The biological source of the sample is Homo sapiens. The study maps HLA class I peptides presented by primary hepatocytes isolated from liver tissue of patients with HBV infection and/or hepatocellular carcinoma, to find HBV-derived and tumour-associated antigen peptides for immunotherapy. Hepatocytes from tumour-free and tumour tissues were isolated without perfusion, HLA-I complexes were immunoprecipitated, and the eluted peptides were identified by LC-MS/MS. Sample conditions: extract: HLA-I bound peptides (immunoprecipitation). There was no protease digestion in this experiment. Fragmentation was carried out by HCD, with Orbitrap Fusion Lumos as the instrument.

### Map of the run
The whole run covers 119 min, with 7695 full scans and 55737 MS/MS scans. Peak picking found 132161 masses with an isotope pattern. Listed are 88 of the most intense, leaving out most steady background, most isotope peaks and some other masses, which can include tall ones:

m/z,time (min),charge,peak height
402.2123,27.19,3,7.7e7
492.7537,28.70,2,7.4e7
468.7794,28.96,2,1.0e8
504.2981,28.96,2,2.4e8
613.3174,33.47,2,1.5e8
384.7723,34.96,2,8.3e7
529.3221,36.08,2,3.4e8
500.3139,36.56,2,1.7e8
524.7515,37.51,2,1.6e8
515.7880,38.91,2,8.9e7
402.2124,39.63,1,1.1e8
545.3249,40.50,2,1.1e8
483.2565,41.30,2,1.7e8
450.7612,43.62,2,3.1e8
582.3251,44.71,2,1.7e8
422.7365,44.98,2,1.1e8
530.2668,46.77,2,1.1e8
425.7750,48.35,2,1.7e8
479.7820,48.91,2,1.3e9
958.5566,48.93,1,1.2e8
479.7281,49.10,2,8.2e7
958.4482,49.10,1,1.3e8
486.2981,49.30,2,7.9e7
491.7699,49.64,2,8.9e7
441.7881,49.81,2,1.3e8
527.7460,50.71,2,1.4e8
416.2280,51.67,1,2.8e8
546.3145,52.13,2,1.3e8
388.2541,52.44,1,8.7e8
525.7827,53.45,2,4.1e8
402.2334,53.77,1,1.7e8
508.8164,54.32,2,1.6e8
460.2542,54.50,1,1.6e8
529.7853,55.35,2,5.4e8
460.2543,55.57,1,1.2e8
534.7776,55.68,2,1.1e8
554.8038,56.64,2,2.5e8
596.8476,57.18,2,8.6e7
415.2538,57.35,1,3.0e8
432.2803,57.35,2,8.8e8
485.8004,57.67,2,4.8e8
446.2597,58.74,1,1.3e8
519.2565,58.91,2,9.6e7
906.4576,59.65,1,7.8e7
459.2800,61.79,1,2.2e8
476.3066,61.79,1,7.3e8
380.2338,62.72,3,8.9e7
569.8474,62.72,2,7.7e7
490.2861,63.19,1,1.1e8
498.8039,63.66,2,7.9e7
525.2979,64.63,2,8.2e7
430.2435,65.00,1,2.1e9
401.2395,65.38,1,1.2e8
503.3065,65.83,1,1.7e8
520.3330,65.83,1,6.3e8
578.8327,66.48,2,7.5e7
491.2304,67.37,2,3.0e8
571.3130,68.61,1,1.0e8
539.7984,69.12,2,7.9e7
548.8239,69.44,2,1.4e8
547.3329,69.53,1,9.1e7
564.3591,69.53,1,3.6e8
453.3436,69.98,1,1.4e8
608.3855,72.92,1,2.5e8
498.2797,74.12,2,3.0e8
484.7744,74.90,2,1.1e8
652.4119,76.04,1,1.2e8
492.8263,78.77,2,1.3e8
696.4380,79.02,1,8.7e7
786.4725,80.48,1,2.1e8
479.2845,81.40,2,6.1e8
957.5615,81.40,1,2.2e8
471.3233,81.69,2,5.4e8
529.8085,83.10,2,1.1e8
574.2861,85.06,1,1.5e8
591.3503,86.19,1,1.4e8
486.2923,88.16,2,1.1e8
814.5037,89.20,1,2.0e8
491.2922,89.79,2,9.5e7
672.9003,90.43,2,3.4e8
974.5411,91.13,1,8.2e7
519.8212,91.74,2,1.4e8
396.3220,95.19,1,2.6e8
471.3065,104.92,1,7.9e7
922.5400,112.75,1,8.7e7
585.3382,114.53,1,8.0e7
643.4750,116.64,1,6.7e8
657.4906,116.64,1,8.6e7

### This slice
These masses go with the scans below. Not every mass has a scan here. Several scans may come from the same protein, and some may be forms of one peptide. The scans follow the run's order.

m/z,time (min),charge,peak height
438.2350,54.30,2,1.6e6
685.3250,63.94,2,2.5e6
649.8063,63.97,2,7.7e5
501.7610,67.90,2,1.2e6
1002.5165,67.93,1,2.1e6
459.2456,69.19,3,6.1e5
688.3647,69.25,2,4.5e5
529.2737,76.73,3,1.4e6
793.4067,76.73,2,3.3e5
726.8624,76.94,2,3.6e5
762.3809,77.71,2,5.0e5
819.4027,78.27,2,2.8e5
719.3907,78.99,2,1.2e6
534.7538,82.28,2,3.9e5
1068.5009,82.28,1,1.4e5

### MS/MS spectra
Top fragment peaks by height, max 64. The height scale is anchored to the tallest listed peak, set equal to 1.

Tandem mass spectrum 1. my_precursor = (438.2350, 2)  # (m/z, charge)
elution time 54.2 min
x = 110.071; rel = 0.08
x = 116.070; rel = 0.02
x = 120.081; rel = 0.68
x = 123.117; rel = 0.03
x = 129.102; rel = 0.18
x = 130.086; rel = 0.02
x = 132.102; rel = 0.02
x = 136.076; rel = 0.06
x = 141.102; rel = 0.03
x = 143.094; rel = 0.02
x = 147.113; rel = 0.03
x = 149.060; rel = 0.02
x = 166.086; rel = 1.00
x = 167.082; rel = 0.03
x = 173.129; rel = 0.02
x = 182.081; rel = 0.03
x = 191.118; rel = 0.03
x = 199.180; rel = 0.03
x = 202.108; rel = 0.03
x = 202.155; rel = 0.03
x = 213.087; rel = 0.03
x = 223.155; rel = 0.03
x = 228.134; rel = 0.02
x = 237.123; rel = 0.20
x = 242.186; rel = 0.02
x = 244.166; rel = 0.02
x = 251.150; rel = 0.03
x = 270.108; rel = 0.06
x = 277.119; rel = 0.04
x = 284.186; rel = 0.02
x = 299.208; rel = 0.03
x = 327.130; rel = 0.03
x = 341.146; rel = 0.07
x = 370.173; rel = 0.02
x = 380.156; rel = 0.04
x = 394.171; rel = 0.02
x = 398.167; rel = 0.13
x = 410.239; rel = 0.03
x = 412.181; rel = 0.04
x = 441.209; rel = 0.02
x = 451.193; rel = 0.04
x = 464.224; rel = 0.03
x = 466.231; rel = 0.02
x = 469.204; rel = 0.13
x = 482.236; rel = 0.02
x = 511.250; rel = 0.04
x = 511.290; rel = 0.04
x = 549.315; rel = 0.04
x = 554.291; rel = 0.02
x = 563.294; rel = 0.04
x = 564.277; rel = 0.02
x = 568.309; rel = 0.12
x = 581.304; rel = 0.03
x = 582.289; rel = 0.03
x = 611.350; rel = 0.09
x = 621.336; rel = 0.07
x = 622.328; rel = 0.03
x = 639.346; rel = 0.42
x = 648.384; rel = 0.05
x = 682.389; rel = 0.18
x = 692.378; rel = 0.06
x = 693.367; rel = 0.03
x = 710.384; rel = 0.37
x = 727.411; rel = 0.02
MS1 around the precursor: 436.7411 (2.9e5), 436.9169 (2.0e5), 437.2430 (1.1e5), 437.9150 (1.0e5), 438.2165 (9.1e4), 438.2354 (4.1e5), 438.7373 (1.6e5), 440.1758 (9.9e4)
Ion assignments:
166.086 y1
237.123 y2
242.186 b2
299.208 b3
511.290 b5
568.309 b6
639.346 b7
710.384 b8
621.336 b7-18
692.378 b8-18
611.350 a7
682.389 a8
213.087 internal-PD
270.108 internal-GPD
327.130 internal-GPDG
341.146 internal-PDGA
412.181 internal-PDGAA
120.081 imm(F)
Proposed peptide: KLGPDGAAF
Reliability: 99%

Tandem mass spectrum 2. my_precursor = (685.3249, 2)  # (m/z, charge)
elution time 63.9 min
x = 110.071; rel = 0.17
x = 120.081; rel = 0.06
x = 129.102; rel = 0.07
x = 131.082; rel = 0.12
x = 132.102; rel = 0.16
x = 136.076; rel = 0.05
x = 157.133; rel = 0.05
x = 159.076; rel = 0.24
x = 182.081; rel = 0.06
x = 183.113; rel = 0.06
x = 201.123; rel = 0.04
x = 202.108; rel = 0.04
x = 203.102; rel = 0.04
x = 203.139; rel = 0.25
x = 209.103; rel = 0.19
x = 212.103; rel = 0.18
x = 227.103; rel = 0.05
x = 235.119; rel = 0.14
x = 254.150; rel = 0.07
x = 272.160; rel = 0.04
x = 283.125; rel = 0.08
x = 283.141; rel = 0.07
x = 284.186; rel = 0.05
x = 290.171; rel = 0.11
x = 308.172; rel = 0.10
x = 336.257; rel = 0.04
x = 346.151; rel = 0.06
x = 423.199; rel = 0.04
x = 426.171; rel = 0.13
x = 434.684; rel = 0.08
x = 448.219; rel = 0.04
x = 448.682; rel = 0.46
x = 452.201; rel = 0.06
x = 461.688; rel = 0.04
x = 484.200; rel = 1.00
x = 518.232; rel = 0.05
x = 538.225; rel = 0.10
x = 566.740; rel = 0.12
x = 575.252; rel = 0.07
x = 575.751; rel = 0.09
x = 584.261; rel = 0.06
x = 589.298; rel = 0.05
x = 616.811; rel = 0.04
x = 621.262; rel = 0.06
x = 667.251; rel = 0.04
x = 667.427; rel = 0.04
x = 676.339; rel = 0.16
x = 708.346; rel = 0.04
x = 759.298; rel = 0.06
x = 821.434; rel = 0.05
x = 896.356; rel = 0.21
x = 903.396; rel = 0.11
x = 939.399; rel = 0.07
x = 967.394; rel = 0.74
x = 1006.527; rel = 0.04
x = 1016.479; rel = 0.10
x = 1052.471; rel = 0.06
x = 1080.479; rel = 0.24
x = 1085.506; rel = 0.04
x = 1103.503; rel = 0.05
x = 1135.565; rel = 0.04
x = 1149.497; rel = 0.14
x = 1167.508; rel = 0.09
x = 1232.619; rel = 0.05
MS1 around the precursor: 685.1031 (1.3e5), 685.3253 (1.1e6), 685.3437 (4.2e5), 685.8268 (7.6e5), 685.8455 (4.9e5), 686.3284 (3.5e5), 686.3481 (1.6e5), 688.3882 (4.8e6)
Ion assignments:
132.102 y1
203.139 y2
290.171 y3
209.103 b2
308.172 b3
423.199 b4
538.225 b5
896.356 b8
448.682 b8^2
967.394 b9
484.200 b9^2
1080.479 b10
1167.508 b11
584.261 b11^2
272.160 y3-18
621.262 b6-64
667.251 b6-18
903.396 b9-64
1016.479 b10-64
1149.497 b11-18
575.252 b11-18^2
575.751 b11-17^2
939.399 a9
131.082 internal-SA-28
159.076 internal-SA
183.113 internal-LS-18
201.123 internal-LS
212.103 internal-PN
283.141 internal-PNA
110.071 imm(H)
Proposed peptide: AHVDDM[Oxidation]PNALSAL
Reliability: 99%

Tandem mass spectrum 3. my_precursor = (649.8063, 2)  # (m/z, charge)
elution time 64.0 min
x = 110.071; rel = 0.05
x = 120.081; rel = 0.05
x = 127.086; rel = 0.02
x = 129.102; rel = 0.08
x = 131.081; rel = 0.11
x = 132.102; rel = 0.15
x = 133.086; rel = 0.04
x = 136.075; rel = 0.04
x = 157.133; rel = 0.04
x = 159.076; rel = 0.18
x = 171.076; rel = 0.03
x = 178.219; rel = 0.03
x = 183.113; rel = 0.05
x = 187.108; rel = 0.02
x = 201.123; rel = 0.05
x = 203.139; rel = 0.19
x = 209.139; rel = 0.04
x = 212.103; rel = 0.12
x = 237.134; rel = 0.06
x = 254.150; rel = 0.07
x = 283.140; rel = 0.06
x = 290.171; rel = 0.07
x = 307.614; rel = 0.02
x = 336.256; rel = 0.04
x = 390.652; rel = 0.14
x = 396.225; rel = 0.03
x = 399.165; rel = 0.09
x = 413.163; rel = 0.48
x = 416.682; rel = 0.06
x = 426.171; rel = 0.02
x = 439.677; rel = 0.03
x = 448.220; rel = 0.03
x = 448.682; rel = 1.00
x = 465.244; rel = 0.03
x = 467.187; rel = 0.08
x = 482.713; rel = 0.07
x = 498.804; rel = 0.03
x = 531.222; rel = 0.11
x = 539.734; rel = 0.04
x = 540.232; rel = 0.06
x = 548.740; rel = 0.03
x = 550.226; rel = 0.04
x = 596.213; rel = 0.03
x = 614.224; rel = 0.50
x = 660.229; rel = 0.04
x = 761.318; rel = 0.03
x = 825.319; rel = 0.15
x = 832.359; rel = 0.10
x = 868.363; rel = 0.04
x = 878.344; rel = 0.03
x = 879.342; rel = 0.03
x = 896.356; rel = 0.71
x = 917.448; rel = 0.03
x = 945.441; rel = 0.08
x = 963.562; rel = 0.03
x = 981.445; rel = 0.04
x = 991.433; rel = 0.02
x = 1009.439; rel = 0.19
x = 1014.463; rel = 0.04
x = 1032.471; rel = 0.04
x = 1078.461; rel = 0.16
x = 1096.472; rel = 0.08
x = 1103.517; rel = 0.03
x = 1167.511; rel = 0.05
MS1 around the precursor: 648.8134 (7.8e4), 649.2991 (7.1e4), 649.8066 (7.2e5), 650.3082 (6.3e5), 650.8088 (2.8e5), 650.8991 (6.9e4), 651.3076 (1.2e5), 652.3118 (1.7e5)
Against scan 2, this peptide measures about 71.04 Da lighter. Shared peaks include scan 2's y1, y2 and y3. Moved by the same mass, divided by the ion's charge: that scan's b3 to 237.134 (b2 here), b5 to 467.187 (b4 here), b8 to 825.319 (b7 here), b8^2 to 413.163 (b7^2 here), b9 to 896.356 (b8 here).
Ion assignments:
132.102 y1
203.139 y2
290.171 y3
237.134 b2
467.187 b4
614.224 b5
825.319 b7
413.163 b7^2
896.356 b8
448.682 b8^2
1009.439 b9
1096.472 b10
548.740 b10^2
1167.511 b11
550.226 b5-64
596.213 b5-18
761.318 b7-64
832.359 b8-64
878.344 b8-18
439.677 b8-18^2
945.441 b9-64
991.433 b9-18
1032.471 b10-64
1078.461 b10-18
539.734 b10-18^2
540.232 b10-17^2
1103.517 b11-64
209.139 a2
868.363 a8
981.445 a9
131.081 internal-SA-28
159.076 internal-SA
183.113 internal-LS-18
201.123 internal-LS
212.103 internal-PN
283.140 internal-PNA
396.225 internal-PNAL
110.071 imm(H)
Proposed peptide: HVDDM[Oxidation]PNALSAL
Reliability: 99%

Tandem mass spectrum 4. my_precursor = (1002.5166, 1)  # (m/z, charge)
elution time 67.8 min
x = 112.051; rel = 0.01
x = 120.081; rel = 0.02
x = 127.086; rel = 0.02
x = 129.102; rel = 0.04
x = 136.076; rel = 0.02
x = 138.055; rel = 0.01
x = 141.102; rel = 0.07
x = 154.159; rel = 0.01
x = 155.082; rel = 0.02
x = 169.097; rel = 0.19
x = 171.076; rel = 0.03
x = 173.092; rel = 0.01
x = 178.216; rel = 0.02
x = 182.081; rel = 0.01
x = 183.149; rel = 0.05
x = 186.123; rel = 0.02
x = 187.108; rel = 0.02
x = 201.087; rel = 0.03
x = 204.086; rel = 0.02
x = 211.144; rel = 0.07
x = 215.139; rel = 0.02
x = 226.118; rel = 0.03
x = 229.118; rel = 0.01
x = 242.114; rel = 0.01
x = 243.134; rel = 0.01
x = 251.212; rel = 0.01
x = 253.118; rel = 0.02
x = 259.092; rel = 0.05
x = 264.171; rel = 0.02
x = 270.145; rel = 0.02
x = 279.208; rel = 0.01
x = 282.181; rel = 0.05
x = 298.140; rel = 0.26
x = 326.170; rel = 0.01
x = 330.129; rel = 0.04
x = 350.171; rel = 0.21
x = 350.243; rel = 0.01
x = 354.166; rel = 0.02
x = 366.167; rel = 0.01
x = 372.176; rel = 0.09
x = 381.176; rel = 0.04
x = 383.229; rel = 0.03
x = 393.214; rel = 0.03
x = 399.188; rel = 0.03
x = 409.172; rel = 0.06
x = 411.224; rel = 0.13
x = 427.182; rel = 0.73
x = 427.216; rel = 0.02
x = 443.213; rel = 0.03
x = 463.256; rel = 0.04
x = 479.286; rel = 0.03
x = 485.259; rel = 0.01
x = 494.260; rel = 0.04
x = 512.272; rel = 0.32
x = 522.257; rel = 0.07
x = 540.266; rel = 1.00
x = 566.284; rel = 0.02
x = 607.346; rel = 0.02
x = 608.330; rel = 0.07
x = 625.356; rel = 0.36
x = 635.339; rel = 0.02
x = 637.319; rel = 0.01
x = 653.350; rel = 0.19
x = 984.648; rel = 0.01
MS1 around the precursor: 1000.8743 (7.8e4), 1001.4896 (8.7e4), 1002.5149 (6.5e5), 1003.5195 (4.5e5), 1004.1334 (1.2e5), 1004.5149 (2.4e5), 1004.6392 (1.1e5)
Ion assignments:
182.081 y1
253.118 y2
350.171 y3
463.256 y4
211.144 b2
282.181 b3
411.224 b4
540.266 b5
653.350 b6
393.214 b4-18
522.257 b5-18
635.339 b6-18
183.149 a2
383.229 a4
512.272 a5
625.356 a6
298.140 internal-PAE
330.129 internal-AEE
354.166 internal-EEI-18
372.176 internal-EEI
427.182 internal-PAEE
443.213 internal-AEEI
637.319 internal-PAEEIP
136.076 imm(Y)
Proposed peptide: IPAEEIPAY
Reliability: 99%

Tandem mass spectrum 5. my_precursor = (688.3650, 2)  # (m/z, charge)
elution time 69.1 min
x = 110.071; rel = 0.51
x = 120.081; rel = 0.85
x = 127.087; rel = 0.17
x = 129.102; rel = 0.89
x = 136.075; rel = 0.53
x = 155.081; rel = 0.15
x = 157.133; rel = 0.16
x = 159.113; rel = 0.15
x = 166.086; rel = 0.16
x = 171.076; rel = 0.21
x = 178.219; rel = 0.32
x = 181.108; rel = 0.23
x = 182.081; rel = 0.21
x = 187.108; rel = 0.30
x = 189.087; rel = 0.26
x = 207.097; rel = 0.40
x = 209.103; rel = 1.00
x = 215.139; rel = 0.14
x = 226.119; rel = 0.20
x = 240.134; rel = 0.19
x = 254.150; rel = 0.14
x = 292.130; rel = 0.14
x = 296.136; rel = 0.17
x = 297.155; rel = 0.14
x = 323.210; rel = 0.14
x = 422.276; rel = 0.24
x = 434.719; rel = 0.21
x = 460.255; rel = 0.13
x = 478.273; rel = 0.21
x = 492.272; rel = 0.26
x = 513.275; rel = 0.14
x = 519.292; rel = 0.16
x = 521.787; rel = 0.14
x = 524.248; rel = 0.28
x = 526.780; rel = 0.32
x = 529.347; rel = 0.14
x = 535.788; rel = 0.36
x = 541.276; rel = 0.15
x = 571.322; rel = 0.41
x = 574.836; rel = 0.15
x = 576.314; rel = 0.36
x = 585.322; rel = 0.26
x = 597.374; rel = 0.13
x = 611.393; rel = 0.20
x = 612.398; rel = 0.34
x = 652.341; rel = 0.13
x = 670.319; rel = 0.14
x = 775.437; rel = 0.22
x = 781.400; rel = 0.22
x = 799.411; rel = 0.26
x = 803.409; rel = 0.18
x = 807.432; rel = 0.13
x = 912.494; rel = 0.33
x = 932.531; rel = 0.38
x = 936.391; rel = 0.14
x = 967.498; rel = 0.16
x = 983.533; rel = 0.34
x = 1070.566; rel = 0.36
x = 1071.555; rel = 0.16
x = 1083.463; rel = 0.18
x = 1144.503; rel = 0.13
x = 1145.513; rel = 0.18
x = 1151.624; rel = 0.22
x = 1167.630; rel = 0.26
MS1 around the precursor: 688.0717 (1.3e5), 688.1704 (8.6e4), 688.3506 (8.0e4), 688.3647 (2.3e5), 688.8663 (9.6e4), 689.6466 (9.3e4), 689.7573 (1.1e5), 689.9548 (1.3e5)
Ion assignments:
207.097 y2
1167.630 y11
209.103 b2
296.136 b3
524.248 b5
652.341 b6
799.411 b7
912.494 b8
983.533 b9
492.272 b9^2
1070.566 b10
535.788 b10^2
585.322 b11^2
189.087 y2-18
781.400 b7-18
526.780 b10-18^2
1151.624 b11-18
576.314 b11-18^2
181.108 a2
159.113 internal-SV-28
187.108 internal-SV
110.071 imm(H)
120.081 imm(F)
Proposed peptide: HASLDKFLASVST
Reliability: 99%

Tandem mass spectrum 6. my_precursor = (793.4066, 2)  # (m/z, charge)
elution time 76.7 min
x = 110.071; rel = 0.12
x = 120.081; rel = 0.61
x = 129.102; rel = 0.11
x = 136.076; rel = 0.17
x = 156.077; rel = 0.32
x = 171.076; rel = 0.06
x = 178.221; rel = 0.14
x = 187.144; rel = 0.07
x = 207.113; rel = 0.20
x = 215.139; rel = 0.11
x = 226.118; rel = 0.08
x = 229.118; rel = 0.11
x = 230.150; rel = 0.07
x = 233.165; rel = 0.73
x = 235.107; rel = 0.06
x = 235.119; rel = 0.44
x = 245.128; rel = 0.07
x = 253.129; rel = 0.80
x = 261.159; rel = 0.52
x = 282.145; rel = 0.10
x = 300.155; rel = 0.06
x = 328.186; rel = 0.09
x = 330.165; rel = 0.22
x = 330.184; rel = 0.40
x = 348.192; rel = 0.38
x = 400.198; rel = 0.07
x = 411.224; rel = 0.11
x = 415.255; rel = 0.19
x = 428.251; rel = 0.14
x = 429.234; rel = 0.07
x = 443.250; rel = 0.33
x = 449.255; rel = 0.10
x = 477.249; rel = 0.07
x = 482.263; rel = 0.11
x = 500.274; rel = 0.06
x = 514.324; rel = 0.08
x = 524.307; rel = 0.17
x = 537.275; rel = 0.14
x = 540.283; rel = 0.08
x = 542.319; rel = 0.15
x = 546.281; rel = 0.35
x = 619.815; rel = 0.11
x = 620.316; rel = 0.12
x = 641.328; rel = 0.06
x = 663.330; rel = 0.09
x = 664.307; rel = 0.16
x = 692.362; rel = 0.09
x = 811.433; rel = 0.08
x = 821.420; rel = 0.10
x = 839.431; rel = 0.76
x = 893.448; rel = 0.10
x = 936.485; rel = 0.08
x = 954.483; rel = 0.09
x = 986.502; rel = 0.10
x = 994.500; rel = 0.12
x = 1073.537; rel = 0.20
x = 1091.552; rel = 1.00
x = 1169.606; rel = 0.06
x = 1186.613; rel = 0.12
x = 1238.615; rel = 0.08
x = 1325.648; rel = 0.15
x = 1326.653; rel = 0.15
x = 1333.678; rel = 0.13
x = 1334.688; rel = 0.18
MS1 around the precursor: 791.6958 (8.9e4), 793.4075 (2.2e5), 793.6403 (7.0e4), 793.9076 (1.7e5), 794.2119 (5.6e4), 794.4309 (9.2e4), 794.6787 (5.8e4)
Ion assignments:
156.077 y1
253.129 y2
400.198 y3
664.307 y5
893.448 y7
994.500 y8
1091.552 y9
546.281 y9^2
1238.615 y10
619.815 y10^2
1325.648 y11
663.330 y11^2
261.159 b2
348.192 b3
1186.613 b10
1333.678 b11
235.119 y2-18
1073.537 y9-18
537.275 y9-18^2
330.184 b3-18
477.249 b4-18
233.165 a2
207.113 internal-SF-28
230.150 internal-TK
235.107 internal-SF
245.128 internal-FP
282.145 internal-PTT-18
300.155 internal-PTT
428.251 internal-PTTK
540.283 internal-KTYF
692.362 internal-PTTKTY
110.071 imm(H)
120.081 imm(F)
136.076 imm(Y)
620.316 y10^2 M+1
1326.653 y11 M+1
1334.688 b11 M+1
Proposed peptide: FLSFPTTKTYFPH
Reliability: 99%

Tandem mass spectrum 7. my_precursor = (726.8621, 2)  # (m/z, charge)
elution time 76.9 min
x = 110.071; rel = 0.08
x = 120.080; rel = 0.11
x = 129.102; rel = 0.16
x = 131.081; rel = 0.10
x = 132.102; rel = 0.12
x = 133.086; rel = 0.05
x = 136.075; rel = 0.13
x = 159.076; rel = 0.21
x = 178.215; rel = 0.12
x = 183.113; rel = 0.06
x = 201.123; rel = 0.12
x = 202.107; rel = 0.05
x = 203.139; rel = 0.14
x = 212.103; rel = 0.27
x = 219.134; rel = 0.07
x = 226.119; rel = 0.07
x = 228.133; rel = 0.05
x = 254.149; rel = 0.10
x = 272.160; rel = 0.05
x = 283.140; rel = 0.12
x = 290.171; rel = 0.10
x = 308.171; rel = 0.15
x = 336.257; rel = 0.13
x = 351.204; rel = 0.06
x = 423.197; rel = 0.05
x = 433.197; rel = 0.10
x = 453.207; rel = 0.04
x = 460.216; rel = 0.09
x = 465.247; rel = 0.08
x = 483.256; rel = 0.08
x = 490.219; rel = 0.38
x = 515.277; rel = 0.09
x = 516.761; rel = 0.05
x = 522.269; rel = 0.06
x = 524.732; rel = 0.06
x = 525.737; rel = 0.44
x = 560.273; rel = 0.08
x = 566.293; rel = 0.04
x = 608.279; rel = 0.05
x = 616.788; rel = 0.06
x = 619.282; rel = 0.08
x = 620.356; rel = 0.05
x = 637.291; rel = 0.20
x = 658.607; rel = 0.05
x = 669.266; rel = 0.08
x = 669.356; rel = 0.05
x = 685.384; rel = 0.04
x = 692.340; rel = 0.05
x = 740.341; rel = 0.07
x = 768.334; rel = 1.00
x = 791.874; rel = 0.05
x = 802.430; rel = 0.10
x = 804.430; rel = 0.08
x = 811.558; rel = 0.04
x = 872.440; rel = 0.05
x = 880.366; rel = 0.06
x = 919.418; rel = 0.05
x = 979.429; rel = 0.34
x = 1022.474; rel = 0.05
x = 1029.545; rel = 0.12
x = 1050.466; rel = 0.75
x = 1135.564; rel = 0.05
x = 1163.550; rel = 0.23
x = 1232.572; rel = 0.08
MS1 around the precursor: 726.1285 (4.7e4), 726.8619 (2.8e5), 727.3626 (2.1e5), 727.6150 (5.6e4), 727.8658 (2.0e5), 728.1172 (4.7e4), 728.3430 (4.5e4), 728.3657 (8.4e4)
Relative to scan 2, the neutral mass is about 83.07 Da heavier. Shared peaks include scan 2's y1, y2 and y3. Shifted by that mass, divided by the ion's charge: that scan's b8 to 979.429 (b9 here), b8^2 to 490.219 (b9^2 here), b9 to 1050.466 (b10 here), b9^2 to 525.737 (b10^2 here), b10 to 1163.550 (b11 here).
Ion assignments:
132.102 y1
203.139 y2
290.171 y3
685.384 y7
308.171 b3
522.269 b5
637.291 b6
768.334 b7
433.197 b8^2
979.429 b9
490.219 b9^2
1050.466 b10
525.737 b10^2
1163.550 b11
272.160 y3-18
619.282 b6-18
1232.572 b12-18
616.788 b12-18^2
740.341 a7
1022.474 a10
131.081 internal-SA-28
159.076 internal-SA
183.113 internal-LS-18
201.123 internal-LS
212.103 internal-PN
283.140 internal-PNA
423.197 internal-AHVD
483.256 internal-PNALS
110.071 imm(H)
Proposed peptide: VAHVDDMPNALSAL
Reliability: 99%

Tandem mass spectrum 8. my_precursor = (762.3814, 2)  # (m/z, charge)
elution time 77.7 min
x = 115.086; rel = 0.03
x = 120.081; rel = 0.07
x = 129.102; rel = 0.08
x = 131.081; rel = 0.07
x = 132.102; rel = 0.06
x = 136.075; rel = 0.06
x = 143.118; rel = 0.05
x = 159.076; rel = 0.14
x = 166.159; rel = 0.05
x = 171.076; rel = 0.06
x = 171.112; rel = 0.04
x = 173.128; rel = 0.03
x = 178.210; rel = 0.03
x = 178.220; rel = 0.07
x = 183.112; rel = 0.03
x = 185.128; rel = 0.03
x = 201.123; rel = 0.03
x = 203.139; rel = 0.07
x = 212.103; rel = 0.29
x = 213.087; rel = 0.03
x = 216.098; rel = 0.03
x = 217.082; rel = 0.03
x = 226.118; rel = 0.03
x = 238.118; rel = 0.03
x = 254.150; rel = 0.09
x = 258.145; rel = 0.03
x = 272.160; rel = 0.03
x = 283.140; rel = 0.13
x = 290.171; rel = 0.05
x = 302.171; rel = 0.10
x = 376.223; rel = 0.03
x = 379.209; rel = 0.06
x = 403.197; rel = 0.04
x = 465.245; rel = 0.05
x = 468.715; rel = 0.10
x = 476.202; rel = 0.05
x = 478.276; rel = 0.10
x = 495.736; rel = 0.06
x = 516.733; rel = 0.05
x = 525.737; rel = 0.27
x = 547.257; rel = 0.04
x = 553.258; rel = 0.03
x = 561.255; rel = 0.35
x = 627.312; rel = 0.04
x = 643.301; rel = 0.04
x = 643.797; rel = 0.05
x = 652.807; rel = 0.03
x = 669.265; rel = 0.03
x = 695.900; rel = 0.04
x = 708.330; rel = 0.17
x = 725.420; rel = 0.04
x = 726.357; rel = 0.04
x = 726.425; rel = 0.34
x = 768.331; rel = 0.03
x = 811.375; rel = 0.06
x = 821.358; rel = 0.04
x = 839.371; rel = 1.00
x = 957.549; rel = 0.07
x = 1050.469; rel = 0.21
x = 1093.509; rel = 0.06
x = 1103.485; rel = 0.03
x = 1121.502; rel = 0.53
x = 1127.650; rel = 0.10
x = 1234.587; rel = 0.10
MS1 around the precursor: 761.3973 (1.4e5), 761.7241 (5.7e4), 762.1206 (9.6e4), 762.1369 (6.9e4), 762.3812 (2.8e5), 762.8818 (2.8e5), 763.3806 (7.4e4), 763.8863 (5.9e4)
Compared with scan 7, the neutral mass is about 71.04 Da heavier. Shared peaks include scan 7's y1, y2 and y3. Moved by the same mass, divided by the ion's charge: that scan's b3 to 379.209 (b4 here), b6 to 708.330 (b7 here), b7 to 839.371 (b8 here), b8^2 to 468.715 (b9^2 here), b9 to 1050.469 (b10 here).
Ion assignments:
132.102 y1
203.139 y2
290.171 y3
171.112 b2
379.209 b4
478.276 b5
708.330 b7
839.371 b8
468.715 b9^2
1050.469 b10
525.737 b10^2
1121.502 b11
561.255 b11^2
1234.587 b12
185.128 y2-18
272.160 y3-18
821.358 b8-18
516.733 b10-18^2
1103.485 b11-18
143.118 a2
811.375 a8
1093.509 a11
131.081 internal-SA-28
159.076 internal-SA
173.128 internal-LS-28
183.112 internal-LS-18
201.123 internal-LS
212.103 internal-PN
283.140 internal-PNA
Proposed peptide: AVAHVDDMPNALSAL
Reliability: 99%

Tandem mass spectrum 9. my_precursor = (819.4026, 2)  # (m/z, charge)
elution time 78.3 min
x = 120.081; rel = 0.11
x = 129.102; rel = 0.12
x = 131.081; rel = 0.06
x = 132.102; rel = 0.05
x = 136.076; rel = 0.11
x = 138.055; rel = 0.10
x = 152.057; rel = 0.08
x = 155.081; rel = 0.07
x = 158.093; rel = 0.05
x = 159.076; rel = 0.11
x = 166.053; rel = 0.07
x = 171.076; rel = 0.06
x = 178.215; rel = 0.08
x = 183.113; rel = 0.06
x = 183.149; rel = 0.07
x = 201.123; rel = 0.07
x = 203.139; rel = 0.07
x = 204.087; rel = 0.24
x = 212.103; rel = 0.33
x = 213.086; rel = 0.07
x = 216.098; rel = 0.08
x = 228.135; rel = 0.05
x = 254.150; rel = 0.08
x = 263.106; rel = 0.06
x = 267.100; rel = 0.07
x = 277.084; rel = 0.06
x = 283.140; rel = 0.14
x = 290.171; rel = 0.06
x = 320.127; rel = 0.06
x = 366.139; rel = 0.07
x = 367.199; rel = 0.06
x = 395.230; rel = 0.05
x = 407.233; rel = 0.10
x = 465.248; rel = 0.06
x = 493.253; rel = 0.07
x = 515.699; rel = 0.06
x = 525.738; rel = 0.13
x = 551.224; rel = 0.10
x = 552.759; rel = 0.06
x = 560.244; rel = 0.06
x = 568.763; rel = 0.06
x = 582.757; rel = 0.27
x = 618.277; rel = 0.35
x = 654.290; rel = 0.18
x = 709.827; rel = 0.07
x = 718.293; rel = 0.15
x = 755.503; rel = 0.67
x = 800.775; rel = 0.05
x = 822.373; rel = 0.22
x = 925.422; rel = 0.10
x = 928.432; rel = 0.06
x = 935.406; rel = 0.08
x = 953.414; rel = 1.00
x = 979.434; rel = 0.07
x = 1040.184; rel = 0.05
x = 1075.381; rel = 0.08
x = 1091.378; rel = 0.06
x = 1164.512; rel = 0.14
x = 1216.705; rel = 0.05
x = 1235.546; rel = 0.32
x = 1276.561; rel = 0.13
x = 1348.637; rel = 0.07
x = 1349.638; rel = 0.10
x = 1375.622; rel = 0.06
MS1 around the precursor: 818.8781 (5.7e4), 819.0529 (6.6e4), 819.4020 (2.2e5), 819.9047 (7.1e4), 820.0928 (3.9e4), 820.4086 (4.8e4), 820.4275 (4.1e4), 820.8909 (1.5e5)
Against scan 8, this peptide measures about 114.04 Da heavier. The peaks in common include that scan's y1, y2 and y3. Moved by the same mass, divided by the ion's charge: that scan's b4 to 493.253 (b5 here), b7 to 822.373 (b8 here), b8 to 953.414 (b9 here), b9^2 to 525.738 (b10^2 here), b10 to 1164.512 (b11 here).
Ion assignments:
132.102 y1
203.139 y2
290.171 y3
493.253 b5
822.373 b8
953.414 b9
525.738 b10^2
1164.512 b11
582.757 b11^2
1235.546 b12
618.277 b12^2
1348.637 b13
935.406 b9-18
709.827 b14-17^2
158.093 a2
925.422 a9
283.140 internal-PNA
1349.638 b13 M+1
Proposed peptide: NAVAHVDDMPNALSAL
Reliability: 99%

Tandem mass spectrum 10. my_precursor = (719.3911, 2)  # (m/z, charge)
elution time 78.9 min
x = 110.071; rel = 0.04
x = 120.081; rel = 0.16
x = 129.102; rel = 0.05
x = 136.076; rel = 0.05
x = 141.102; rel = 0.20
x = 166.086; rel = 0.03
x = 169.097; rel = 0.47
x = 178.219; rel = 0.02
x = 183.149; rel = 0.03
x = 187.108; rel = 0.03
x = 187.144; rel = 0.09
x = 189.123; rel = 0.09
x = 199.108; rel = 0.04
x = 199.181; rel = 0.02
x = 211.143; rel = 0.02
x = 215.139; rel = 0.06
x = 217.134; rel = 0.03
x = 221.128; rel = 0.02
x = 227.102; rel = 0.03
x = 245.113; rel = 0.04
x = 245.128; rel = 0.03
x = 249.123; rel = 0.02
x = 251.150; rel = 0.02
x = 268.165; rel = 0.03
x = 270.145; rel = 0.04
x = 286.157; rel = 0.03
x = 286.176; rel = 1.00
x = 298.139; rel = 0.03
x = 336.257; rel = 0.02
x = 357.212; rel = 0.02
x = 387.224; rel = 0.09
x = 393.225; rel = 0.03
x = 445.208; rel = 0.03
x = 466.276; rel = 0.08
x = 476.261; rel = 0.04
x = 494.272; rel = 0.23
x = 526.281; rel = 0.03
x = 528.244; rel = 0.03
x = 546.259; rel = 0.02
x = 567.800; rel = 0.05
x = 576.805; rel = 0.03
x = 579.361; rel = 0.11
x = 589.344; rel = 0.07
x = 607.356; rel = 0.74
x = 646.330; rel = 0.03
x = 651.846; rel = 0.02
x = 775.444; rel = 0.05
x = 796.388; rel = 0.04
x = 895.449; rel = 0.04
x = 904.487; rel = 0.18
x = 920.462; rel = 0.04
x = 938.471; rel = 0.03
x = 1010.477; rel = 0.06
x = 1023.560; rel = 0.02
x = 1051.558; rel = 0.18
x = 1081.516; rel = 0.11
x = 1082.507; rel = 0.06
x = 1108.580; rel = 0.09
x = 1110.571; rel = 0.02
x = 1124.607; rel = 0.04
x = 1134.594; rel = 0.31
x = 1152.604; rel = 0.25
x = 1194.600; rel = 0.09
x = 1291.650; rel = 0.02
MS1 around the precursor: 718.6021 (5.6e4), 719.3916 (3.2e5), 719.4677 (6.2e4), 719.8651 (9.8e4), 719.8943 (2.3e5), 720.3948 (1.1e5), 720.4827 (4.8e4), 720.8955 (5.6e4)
Ion assignments:
189.123 y2
387.224 y4
215.139 b2
286.176 b3
357.212 b4
494.272 b5
607.356 b6
775.444 b8
904.487 b9
1051.558 b10
526.281 b10^2
1152.604 b11
576.805 b11^2
268.165 b3-18
476.261 b5-18
589.344 b6-18
1134.594 b11-18
567.800 b11-18^2
651.846 b13-18^2
187.144 a2
466.276 a5
579.361 a6
1023.560 a10
1124.607 a11
141.102 internal-PA-28
169.097 internal-PA
183.149 internal-LP-28
199.108 internal-TP
211.143 internal-LP
221.128 internal-FT-28
249.123 internal-FT
251.150 internal-HL
270.145 internal-TPA
298.139 internal-PAE
393.225 internal-LAAH
445.208 internal-PAEF
546.259 internal-PAEFT
110.071 imm(H)
120.081 imm(F)
Proposed peptide: TLAAHLPAEFTPAV
Reliability: 99%

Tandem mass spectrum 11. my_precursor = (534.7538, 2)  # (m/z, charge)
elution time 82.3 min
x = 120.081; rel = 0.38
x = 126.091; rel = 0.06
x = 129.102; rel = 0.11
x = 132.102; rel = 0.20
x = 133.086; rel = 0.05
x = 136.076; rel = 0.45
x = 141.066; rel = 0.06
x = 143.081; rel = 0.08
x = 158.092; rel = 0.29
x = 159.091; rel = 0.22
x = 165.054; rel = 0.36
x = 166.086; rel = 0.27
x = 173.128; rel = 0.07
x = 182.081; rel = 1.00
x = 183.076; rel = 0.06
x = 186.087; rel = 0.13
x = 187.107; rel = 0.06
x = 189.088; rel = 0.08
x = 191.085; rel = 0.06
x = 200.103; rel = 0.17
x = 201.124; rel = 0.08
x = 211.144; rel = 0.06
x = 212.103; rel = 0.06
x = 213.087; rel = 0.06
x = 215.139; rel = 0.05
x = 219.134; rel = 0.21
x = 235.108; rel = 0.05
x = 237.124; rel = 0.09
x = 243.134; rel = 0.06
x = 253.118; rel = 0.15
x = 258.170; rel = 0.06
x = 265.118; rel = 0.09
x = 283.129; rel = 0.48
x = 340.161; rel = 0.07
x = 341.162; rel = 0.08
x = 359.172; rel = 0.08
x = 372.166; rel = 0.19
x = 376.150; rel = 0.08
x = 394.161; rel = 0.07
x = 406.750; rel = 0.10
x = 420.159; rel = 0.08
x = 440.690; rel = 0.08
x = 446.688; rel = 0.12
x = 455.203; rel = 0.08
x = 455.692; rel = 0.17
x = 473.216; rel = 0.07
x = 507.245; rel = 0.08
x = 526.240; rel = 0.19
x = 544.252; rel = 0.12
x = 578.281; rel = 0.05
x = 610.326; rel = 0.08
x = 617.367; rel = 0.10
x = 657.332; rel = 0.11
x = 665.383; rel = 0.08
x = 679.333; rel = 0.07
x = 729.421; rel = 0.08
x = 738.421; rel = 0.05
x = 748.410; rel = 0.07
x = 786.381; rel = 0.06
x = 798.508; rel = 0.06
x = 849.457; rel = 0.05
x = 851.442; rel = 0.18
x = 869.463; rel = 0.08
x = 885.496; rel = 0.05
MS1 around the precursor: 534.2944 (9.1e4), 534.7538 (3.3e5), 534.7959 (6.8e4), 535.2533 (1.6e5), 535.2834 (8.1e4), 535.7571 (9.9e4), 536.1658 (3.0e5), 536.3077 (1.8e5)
Ion assignments:
182.081 y1
283.129 y2
186.087 b2
372.166 b3
473.216 b4
544.252 b5
657.332 b6
786.381 b7
265.118 y2-18
394.161 y3-18
507.245 y4-18
578.281 y5-18
679.333 y6-18
455.203 b4-18
158.092 a2
526.240 parent-17^2
215.139 internal-LE-28
243.134 internal-LE
341.162 internal-AWT-18
359.172 internal-AWT
136.076 imm(Y)
159.091 imm(W)
Proposed peptide: NAWTALETY
Reliability: 99%

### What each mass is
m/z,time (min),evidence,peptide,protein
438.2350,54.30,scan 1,KLGPDGAAF,TCAF1
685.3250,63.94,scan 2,AHVDDM[Oxidation]PNALSAL,HBA1 (or a close relative)
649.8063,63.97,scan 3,HVDDM[Oxidation]PNALSAL,HBA1 (or a close relative)
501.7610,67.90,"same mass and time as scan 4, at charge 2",IPAEEIPAY,TCAF1
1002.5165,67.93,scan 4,IPAEEIPAY,TCAF1
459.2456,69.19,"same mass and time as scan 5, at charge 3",HASLDKFLASVST,HBA1 (or a close relative)
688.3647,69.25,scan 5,HASLDKFLASVST,HBA1 (or a close relative)
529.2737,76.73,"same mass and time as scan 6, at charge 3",FLSFPTTKTYFPH,HBA1 (or a close relative)
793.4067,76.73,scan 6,FLSFPTTKTYFPH,HBA1 (or a close relative)
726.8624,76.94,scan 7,VAHVDDMPNALSAL,HBA1 (or a close relative)
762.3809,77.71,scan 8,AVAHVDDMPNALSAL,HBA1 (or a close relative)
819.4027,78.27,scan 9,NAVAHVDDMPNALSAL,HBA1 (or a close relative)
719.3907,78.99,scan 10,TLAAHLPAEFTPAV,HBA1 (or a close relative)
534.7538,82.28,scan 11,NAWTALETY,TCAF1
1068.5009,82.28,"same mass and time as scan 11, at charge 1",NAWTALETY,TCAF1

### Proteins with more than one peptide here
- Scans 1, 4 and 11: 3 peptides of TRPM8 channel-associated factor 1 (TCAF1, Q9Y4C2). These scans cover residues 439-447, 450-458 and 825-833 of its 921 residues.
- Scans 2, 3, 5, 6, 7, 8, 9 and 10: 8 peptides of Hemoglobin subunit alpha (HBA1, P69905). These scans cover residues 34-46, 69-84 and 109-135 of its 142 residues.